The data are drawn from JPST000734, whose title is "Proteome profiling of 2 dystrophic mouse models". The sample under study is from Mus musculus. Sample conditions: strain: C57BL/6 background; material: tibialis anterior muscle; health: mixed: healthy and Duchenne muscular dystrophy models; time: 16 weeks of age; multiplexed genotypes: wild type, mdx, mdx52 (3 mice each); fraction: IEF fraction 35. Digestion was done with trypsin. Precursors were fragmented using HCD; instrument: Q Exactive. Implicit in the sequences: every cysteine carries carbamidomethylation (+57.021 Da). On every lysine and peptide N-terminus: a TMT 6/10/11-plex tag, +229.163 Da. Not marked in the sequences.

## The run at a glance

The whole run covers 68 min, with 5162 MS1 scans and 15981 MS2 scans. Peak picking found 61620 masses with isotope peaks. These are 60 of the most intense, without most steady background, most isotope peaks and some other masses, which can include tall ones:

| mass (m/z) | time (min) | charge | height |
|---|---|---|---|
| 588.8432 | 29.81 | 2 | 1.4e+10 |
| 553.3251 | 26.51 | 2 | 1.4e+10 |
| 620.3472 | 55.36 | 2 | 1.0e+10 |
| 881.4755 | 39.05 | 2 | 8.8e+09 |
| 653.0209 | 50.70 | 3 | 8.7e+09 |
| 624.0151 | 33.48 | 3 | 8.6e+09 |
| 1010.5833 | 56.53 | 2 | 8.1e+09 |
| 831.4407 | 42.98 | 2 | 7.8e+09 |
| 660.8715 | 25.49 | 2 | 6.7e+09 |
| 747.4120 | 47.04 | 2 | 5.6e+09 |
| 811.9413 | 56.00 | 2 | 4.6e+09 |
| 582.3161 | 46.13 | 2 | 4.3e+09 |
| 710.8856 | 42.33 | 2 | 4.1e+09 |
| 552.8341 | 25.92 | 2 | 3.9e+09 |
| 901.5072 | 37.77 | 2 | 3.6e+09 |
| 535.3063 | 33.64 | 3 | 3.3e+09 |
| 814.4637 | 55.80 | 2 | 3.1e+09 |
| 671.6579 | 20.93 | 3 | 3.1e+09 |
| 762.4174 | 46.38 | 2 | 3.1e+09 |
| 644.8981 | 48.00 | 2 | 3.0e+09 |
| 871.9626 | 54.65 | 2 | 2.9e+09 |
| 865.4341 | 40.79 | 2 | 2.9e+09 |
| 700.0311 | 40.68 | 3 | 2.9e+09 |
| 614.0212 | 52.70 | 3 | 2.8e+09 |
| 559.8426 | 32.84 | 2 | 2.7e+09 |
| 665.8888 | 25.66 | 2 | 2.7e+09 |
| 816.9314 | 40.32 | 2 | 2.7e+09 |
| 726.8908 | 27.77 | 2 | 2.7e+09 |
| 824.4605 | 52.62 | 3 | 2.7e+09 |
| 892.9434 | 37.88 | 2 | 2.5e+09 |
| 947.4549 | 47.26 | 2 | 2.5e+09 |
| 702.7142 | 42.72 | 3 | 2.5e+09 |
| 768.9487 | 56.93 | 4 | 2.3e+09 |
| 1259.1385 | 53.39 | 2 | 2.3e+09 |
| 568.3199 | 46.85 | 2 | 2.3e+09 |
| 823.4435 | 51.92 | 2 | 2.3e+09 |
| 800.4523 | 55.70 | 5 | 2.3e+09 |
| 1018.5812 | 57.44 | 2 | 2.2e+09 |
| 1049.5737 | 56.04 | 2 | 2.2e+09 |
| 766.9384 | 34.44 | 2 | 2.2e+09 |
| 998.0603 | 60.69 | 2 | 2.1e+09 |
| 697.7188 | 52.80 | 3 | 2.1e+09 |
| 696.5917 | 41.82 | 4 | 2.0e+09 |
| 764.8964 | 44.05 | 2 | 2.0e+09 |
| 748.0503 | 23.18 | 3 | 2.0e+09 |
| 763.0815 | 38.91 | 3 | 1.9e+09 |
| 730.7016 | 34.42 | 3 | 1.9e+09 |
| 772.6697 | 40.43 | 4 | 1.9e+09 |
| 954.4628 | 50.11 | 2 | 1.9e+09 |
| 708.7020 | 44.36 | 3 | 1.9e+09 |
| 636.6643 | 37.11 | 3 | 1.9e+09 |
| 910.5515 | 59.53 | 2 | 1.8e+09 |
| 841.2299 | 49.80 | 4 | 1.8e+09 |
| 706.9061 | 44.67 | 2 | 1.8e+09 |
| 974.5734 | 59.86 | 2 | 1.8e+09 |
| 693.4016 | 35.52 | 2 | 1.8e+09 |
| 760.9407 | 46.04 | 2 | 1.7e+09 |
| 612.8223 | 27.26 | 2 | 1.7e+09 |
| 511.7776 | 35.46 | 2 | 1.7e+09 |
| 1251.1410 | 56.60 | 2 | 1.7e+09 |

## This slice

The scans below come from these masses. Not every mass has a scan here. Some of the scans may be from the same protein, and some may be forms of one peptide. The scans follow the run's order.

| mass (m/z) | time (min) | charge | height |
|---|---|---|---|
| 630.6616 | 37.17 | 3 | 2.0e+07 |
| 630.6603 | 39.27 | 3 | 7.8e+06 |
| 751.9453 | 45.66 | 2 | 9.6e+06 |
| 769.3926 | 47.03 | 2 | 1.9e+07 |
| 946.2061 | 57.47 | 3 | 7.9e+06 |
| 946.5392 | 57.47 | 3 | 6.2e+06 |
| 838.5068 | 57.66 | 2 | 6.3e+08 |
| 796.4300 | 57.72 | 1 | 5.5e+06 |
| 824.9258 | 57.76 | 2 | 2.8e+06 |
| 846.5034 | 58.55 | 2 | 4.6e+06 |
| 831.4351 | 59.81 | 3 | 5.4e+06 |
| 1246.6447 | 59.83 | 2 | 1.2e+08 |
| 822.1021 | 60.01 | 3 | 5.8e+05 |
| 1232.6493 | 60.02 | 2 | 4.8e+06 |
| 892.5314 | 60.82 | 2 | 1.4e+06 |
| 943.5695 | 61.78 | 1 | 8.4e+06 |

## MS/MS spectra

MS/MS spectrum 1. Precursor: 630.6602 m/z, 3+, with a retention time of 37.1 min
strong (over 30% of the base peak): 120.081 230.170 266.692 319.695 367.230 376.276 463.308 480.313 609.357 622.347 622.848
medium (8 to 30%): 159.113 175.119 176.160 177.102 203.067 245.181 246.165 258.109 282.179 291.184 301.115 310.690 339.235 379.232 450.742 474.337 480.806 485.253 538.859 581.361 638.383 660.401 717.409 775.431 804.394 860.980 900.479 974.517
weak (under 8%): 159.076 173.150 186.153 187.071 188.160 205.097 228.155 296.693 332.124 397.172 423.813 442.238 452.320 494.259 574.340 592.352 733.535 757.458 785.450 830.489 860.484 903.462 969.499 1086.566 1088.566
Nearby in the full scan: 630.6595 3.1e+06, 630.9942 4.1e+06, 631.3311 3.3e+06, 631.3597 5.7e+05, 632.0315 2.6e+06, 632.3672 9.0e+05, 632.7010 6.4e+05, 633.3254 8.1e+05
Annotation: 376.28: y1 +K, 463.31: y2 +S, 592.35: y3 +E, 804.39: y5 +DD[Dehydrated], 903.46: y6 +V, 367.23: b1 +H, 480.31: b2 +I, 581.36: b3 +T, 291.18: b3++, 638.38: b4 +G, 319.70: b4++, 785.45: b5 +F, 900.48: b6 +D, 450.74: b6++, 494.26: b7++ +S, 574.34: y3-H2O, 282.18: b3-H2O++, 310.69: b4-H2O++, 969.50: b7-H2O, 485.25: b7-H2O++, 339.24: a1, 452.32: a2, 757.46: a5, 159.08: internal-TG, 177.10: internal-GF-CO, 203.07: internal-DS, 205.10: internal-GF, 120.08: Imm-F, 230.17: intact tag
Candidate: HITGFDSVDD[Dehydrated]ESK
Confidence: tentative, 45%
Runners-up: HITGFDSVD[Dehydrated]DESK - tentative, 45%
Localization is not certain.

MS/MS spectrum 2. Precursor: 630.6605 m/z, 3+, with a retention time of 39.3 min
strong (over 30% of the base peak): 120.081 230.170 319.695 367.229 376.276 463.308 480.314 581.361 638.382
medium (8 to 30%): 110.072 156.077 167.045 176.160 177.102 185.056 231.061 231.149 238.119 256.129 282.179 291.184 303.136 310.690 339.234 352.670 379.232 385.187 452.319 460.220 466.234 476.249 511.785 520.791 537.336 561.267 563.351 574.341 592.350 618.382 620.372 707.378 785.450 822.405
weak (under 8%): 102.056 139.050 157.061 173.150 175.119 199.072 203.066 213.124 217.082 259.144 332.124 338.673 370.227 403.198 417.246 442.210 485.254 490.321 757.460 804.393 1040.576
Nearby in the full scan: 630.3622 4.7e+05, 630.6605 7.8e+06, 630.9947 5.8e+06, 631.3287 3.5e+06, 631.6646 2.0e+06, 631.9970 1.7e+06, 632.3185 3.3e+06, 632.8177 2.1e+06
Annotation: 376.28: y1 +K, 463.31: y2 +S, 592.35: y3 +E, 707.38: y4 +D, 822.41: y5 +D, 367.23: b1 +H, 480.31: b2 +I, 581.36: b3 +T, 291.18: b3++, 638.38: b4 +G, 319.70: b4++, 785.45: b5 +F, 485.25: b7++ +D[Dehydrated]S, 574.34: y3-H2O, 804.39: y5-H2O, 563.35: b3-H2O, 282.18: b3-H2O++, 620.37: b4-H2O, 310.69: b4-H2O++, 476.25: b7-H2O++, 339.23: a1, 452.32: a2, 757.46: a5, 157.06: internal-D[Dehydrated]S-CO, 167.05: internal-D[Dehydrated]S-H2O, 185.06: internal-D[Dehydrated]S, 199.07: internal-ES-H2O, 203.07: internal-DD-CO, 217.08: internal-ES, 231.06: internal-DD, 332.12: internal-FD[Dehydrated]S, 102.06: Imm-E, 110.07: Imm-H, 120.08: Imm-F, 230.17: intact tag
Candidate: HITGFD[Dehydrated]SVDDESK
Confidence: fair, 75%
Runners-up: HITGFDS[Dehydrated]VDDESK - speculative, 10%
Localization is not certain.

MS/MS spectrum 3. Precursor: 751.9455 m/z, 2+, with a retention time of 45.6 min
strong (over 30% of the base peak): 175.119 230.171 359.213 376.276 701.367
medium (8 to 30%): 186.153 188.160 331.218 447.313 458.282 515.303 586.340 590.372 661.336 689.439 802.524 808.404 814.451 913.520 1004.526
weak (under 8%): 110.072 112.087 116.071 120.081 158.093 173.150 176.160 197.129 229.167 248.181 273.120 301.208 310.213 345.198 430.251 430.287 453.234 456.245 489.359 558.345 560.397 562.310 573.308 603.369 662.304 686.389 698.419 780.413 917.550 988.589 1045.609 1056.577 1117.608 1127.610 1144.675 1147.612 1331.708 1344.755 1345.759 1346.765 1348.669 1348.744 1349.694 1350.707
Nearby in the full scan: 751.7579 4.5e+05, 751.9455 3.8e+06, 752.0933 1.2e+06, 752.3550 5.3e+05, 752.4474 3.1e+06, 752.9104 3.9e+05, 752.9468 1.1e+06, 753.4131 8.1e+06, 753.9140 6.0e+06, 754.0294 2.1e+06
Annotation: 376.28: y1 +K, 447.31: y2 +A, 590.37: y3 +E[Methyl], 689.44: y4 +V, 802.52: y5 +L, 917.55: y6 +D, 988.59: y7 +A, 1045.61: y8 +G, 1144.68: y9 +V, 359.21: b1 +E, 458.28: b2 +V, 515.30: b3 +G, 586.34: b4 +A, 701.37: b5 +D, 814.45: b6 +L, 913.52: b7 +V, 1056.58: b8 +E[Methyl], 1127.61: b9 +A, 331.22: a1, 430.29: a2, 558.35: a4, 230.17: intact tag
Candidate: EVGADLVE[Methyl]AK
Confidence: good, 90%
Runners-up: none close

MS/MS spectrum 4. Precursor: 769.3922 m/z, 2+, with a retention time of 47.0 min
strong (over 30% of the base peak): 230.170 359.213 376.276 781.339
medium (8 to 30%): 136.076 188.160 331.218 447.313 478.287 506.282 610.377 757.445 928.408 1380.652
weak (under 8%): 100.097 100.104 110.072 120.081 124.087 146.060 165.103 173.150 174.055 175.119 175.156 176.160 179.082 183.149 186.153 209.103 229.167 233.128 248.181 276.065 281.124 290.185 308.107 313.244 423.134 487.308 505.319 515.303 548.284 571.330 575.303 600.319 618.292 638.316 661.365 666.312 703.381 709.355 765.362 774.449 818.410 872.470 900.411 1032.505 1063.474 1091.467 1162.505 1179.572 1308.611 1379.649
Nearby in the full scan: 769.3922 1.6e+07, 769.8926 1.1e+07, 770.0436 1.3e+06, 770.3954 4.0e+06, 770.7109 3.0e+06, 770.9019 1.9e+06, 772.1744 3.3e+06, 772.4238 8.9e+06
Annotation: 376.28: y1 +K, 447.31: y2 +A, 610.38: y3 +Y, 757.45: y4 +F, 872.47: y5 +D, 1032.51: y6 +C, 1179.57: y7 +F, 359.21: b1 +E, 506.28: b2 +F, 666.31: b3 +C, 781.34: b4 +D, 928.41: b5 +F, 1091.47: b6 +Y, 1162.51: b7 +A, 331.22: a1, 478.29: a2, 638.32: a3, 900.41: a5, 1063.47: a6, 276.07: internal-CD, 308.11: internal-FC, 423.13: internal-FCD, 120.08: Imm-F, 136.08: Imm-Y, 230.17: intact tag
Candidate: EFCDFYAK
Confidence: firm, 99%
Runners-up: none close

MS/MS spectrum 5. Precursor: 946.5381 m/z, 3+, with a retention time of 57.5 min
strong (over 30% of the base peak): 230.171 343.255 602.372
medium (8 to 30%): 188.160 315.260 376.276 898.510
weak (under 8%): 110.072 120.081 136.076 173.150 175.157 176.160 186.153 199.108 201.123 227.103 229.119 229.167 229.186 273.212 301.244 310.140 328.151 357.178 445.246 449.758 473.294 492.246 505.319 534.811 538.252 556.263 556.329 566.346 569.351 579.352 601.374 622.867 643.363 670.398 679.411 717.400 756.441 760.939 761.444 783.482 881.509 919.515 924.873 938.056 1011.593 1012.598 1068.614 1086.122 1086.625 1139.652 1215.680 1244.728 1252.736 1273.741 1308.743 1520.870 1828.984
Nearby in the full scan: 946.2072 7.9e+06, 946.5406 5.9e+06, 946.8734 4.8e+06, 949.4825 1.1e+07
Annotation: 376.28: y1 +K, 505.32: y2 +E, 602.37: y3 +P, 717.40: y4 +D, 343.26: b1 +L, 569.35: b3 +PE, 670.40: b4 +T, 783.48: b5 +I, 898.51: b6 +D, 1011.59: b7 +L, 1068.61: b8 +G, 1139.65: b9 +A, 1252.74: b10 +L, 1244.73: y7-CH4SO, 1520.87: y9-CH4SO, 315.26: a1, 924.87: prec-CH4SO+++, 199.11: internal-PE-CO, 201.12: internal-LS, 227.10: internal-PE, 229.12: internal-ID, 310.14: internal-PET-H2O, 328.15: internal-PET, 357.18: internal-DLGA, 473.29: internal-KD, 556.26: internal-PETID, 136.08: Imm-Y, 230.17: intact tag, 1012.60: b7 13C
Candidate: LPETIDLGALYLSM[Oxidation]KDPEK as its M+1 isotope
Confidence: firm, 99%
Runners-up: none close

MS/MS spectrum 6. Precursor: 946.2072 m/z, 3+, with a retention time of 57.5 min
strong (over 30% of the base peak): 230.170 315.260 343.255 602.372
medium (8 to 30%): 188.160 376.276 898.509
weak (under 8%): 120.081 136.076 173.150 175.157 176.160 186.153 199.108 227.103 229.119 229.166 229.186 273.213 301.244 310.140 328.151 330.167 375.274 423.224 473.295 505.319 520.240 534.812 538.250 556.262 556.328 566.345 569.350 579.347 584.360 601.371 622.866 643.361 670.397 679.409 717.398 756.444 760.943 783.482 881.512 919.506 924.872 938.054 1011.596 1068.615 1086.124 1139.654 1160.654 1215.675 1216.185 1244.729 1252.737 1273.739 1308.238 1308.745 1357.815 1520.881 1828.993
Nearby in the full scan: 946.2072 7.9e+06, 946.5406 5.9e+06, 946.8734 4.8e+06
Annotation: 376.28: y1 +K, 505.32: y2 +E, 602.37: y3 +P, 717.40: y4 +D, 343.26: b1 +L, 569.35: b3 +PE, 670.40: b4 +T, 783.48: b5 +I, 898.51: b6 +D, 1011.60: b7 +L, 1068.62: b8 +G, 1139.65: b9 +A, 1252.74: b10 +L, 584.36: y3-H2O, 1244.73: y7-CH4SO, 1357.82: y8-CH4SO, 1520.88: y9-CH4SO, 315.26: a1, 924.87: prec-CH4SO+++, 199.11: internal-PE-CO, 227.10: internal-PE, 229.12: internal-ID, 310.14: internal-PET-H2O, 328.15: internal-PET, 330.17: internal-TID, 473.30: internal-KD, 556.26: internal-PETID, 136.08: Imm-Y, 230.17: intact tag
Candidate: LPETIDLGALYLSM[Oxidation]KDPEK
Confidence: firm, 99%
Runners-up: none close

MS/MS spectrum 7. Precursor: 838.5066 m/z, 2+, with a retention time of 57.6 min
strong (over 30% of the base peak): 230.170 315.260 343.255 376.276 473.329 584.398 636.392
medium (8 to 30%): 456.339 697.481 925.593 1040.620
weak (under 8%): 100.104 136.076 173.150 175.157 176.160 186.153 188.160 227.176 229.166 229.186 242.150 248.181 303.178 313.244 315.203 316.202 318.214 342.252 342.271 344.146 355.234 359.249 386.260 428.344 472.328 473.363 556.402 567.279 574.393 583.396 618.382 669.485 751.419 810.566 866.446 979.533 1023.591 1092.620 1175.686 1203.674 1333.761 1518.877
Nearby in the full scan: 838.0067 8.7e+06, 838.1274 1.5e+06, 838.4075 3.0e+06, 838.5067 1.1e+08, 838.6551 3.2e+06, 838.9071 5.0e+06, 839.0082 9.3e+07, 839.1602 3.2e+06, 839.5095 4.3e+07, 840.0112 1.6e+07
Annotation: 376.28: y1 +K, 473.33: y2 +P, 636.39: y3 +Y, 751.42: y4 +D, 866.45: y5 +D, 979.53: y6 +L, 1092.62: y7 +L, 1333.76: y9 +IQ, 343.26: b1 +I, 456.34: b2 +I, 584.40: b3 +Q, 697.48: b4 +L, 810.57: b5 +L, 925.59: b6 +D, 1040.62: b7 +D, 1203.67: b8 +Y, 359.25: y1-NH3, 618.38: y3-H2O, 1023.59: b7-NH3, 315.26: a1, 428.34: a2, 556.40: a3, 669.49: a4, 1175.69: a8, 227.18: internal-LL, 242.15: internal-IQ, 344.15: internal-LDD, 355.23: internal-IQL, 136.08: Imm-Y, 230.17: intact tag
Candidate: IIQLLDDYPK
Confidence: firm, 99%
Runners-up: none close

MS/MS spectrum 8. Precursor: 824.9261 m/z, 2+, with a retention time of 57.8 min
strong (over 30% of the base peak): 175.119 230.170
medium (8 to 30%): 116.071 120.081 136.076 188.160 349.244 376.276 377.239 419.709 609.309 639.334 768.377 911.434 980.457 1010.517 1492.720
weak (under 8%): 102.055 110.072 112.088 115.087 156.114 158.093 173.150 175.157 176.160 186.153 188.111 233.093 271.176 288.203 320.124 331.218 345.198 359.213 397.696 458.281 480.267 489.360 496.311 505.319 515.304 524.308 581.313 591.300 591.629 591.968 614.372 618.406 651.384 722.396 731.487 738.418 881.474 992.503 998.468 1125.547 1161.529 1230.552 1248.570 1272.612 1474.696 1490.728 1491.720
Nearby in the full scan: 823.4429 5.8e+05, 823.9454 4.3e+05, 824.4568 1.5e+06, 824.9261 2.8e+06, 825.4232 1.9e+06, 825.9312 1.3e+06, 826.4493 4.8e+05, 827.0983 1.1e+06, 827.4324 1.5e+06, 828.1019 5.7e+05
Annotation: 175.12: y1 +R, 288.20: y2 +L, 651.38: y5 +YSL, 738.42: y6 +S, 881.47: y7 +E[Methyl], 1010.52: y8 +E, 1125.55: y9 +D, 1272.61: y10 +F, 377.24: b1 +F, 524.31: b2 +F, 639.33: b3 +D, 768.38: b4 +E, 911.43: b5 +E[Methyl], 998.47: b6 +S, 1161.53: b7 +Y, 1248.57: b8 +S, 158.09: y1-NH3, 271.18: y2-NH3, 992.50: y8-H2O, 980.46: b6-H2O, 1230.55: b8-H2O, 349.24: a1, 496.31: a2, 102.06: Imm-E, 112.09: Imm-R-NH3, 120.08: Imm-F, 136.08: Imm-Y, 230.17: intact tag
Candidate: FFDEE[Methyl]SYSLLR
Confidence: good, 90%
Runners-up: none close

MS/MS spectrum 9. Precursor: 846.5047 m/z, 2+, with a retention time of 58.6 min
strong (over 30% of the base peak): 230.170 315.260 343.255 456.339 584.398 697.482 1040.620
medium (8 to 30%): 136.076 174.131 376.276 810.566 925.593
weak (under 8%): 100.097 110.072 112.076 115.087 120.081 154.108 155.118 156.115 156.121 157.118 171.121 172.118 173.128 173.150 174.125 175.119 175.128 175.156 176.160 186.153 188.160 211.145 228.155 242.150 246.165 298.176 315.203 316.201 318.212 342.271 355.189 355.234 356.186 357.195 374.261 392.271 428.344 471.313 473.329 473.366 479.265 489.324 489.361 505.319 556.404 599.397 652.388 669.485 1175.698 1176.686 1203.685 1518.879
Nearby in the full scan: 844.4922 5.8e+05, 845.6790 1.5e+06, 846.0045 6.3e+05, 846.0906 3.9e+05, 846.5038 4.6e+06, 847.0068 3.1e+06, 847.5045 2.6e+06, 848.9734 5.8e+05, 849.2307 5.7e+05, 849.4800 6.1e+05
Relative to scan 7, the neutral mass is about 16.00 Da heavier. Shared peaks include scan 7's b2, b3, b4, b5, b6, b7, b8 and y1. Moved by the same mass: that scan's y2 to 489.32, y3 to 652.39.
Annotation: 376.28: y1 +K, 489.32: y2 +P[Oxidation], 652.39: y3 +Y, 343.26: b1 +I, 456.34: b2 +I, 584.40: b3 +Q, 697.48: b4 +L, 810.57: b5 +L, 925.59: b6 +D, 1040.62: b7 +D, 1203.69: b8 +Y, 471.31: y2-H2O, 315.26: a1, 428.34: a2, 556.40: a3, 669.49: a4, 242.15: internal-IQ, 355.23: internal-IQL, 136.08: Imm-Y, 230.17: intact tag
Candidate: IIQLLDDYP[Oxidation]K
Confidence: good, 90%
Runners-up: none close

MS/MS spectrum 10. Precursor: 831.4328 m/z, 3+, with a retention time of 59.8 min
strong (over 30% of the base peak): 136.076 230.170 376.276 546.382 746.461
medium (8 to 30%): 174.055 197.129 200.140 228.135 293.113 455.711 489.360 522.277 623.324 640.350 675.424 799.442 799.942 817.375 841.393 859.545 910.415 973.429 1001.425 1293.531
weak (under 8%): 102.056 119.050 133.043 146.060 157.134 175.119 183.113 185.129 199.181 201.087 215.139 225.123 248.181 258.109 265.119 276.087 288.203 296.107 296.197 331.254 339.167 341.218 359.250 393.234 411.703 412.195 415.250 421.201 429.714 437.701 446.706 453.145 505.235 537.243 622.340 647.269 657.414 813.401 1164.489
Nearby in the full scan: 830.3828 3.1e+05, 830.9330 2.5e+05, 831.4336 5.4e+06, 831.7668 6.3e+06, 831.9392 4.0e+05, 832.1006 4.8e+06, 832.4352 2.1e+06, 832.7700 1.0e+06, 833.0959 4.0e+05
Annotation: 376.28: y1 +K, 489.36: y2 +L, 546.38: y3 +G, 675.42: y4 +E, 746.46: y5 +A, 859.55: y6 +I, 393.23: b1 +Y, 522.28: b2 +E, 623.32: b3 +T, 841.39: b4 +W[Dioxidation], 1001.43: b5 +C, 1164.49: b6 +Y, 1293.53: b7 +E, 359.25: y1-NH3, 657.41: y4-H2O, 813.40: a4, 973.43: a5, 157.13: internal-IA-CO, 185.13: internal-IA, 200.14: internal-LN-CO, 201.09: internal-AE, 228.14: internal-LN, 258.11: internal-AEG, 265.12: internal-YE-CO, 293.11: internal-YE, 341.22: internal-LNL, 453.15: internal-CYE, 102.06: Imm-E, 133.04: Imm-C(cam), 136.08: Imm-Y, 230.17: intact tag
Candidate: YETW[Dioxidation]CYELNLIAEGLK
Confidence: good, 90%
Runners-up: none close

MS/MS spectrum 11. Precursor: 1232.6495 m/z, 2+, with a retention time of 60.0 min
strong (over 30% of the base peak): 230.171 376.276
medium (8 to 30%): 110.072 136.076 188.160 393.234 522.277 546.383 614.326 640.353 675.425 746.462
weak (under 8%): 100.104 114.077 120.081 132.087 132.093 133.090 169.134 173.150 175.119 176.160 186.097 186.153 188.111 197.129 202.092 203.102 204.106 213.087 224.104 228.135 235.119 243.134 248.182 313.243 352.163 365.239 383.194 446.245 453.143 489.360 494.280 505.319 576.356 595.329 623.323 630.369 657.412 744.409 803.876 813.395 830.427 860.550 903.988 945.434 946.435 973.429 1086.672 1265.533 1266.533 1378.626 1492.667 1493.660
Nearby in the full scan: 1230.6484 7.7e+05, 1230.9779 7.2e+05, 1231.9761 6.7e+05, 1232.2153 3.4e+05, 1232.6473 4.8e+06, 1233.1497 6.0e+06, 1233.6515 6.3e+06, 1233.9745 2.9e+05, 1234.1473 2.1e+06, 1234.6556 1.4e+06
Compared with scan 10, this peptide measures about 27.99 Da lighter. Recurring here: that scan's b1, b2, b3, y1, y2, y3, y4 and y5. Moved by the same mass: scan 10's b4 to 813.40, b5 to 973.43, b7 to 1265.53.
Annotation: 376.28: y1 +K, 489.36: y2 +L, 546.38: y3 +G, 675.43: y4 +E, 746.46: y5 +A, 1086.67: y8 +NLI, 393.23: b1 +Y, 522.28: b2 +E, 623.32: b3 +T, 813.40: b4 +W[Trp->Kynurenin], 973.43: b5 +C, 1265.53: b7 +YE, 1378.63: b8 +L, 1492.67: b9 +N, 657.41: y4-H2O, 365.24: a1, 494.28: a2, 595.33: a3, 945.43: a5, 453.14: internal-CYE, 136.08: Imm-Y, 230.17: intact tag
Candidate: YETW[Trp->Kynurenin]CYELNLIAEGLK
Confidence: good, 90%
Runners-up: none close

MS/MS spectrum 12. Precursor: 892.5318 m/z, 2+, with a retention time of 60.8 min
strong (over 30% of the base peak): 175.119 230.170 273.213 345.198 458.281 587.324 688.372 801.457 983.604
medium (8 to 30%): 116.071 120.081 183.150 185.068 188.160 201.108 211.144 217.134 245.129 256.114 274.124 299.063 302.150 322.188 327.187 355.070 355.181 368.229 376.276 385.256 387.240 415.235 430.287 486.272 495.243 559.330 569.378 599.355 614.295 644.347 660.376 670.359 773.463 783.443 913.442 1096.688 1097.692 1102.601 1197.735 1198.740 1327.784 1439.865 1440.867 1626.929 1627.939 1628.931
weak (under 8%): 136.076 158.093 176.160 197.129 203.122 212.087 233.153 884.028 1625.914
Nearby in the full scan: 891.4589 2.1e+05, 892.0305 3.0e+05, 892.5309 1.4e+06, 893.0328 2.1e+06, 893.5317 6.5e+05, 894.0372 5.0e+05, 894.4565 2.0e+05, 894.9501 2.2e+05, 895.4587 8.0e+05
Annotation: 175.12: y1 +R, 385.26: y3 +PI, 569.38: y5 +AL, 983.60: y9, 1096.69: y10 +L, 1197.74: y11 +T, 1439.87: y13 +LE, 345.20: b1 +D, 458.28: b2 +L, 587.32: b3 +E, 688.37: b4 +T, 801.46: b5 +L, 1102.60: b8 +PFG, 158.09: y1-NH3, 368.23: y3-NH3, 670.36: b4-H2O, 783.44: b5-H2O, 430.29: a2, 559.33: a3, 660.38: a4, 773.46: a5, 183.15: internal-LP-CO, 211.14: internal-LP, 217.13: internal-PF-CO, 245.13: internal-PF, 302.15: internal-PFG, 415.24: internal-LPFG, 486.27: internal-PFGIA, 599.36: internal-PFGIAL, 120.08: Imm-F, 230.17: intact tag, 1097.69: y10 13C, 1440.87: y13 13C
Candidate: DLETLPFGIALPIR
Confidence: firm, 99%
Runners-up: none close

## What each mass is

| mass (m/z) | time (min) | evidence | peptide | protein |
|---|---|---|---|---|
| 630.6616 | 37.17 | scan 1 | HITGFDSVDD[Dehydrated]ESK (site uncertain) | Ampd1 |
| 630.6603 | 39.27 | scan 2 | HITGFD[Dehydrated]SVDDESK (site uncertain) | Ampd1 |
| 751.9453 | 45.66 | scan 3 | EVGADLVE[Methyl]AK | Ampd1 |
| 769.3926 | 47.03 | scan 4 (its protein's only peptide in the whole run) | EFCDFYAK | Lims1 (rests on one peptide) |
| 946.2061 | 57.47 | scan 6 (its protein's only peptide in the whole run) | LPETIDLGALYLSM[Oxidation]KDPEK | Plek (rests on one peptide) |
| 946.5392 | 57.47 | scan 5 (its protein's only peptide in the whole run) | LPETIDLGALYLSM[Oxidation]KDPEK as its M+1 isotope | Plek (rests on one peptide) |
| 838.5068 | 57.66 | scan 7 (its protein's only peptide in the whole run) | IIQLLDDYPK | Rplp0 (rests on one peptide) |
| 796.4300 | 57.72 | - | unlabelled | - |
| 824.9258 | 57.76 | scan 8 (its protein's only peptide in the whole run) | FFDEE[Methyl]SYSLLR | Ssr4 (rests on one peptide) |
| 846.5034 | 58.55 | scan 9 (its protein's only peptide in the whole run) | IIQLLDDYP[Oxidation]K | Rplp0 (rests on one peptide) |
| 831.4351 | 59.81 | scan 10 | YETW[Dioxidation]CYELNLIAEGLK | Ampd1 |
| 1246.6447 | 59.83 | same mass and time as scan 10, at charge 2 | YETW[Dioxidation]CYELNLIAEGLK | Ampd1 |
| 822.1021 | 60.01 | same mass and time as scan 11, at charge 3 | YETW[Trp->Kynurenin]CYELNLIAEGLK | Ampd1 |
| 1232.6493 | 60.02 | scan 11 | YETW[Trp->Kynurenin]CYELNLIAEGLK | Ampd1 |
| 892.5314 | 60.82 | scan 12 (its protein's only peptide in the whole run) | DLETLPFGIALPIR | Anapc1 (rests on one peptide) |
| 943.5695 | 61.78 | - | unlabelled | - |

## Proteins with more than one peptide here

- Scans 1, 2, 3, 10 and 11: 3 peptides of AMP deaminase 1 (Ampd1, Q3V1D3). These scans cover residues 407-416, 503-515 and 727-742 of its 745 residues.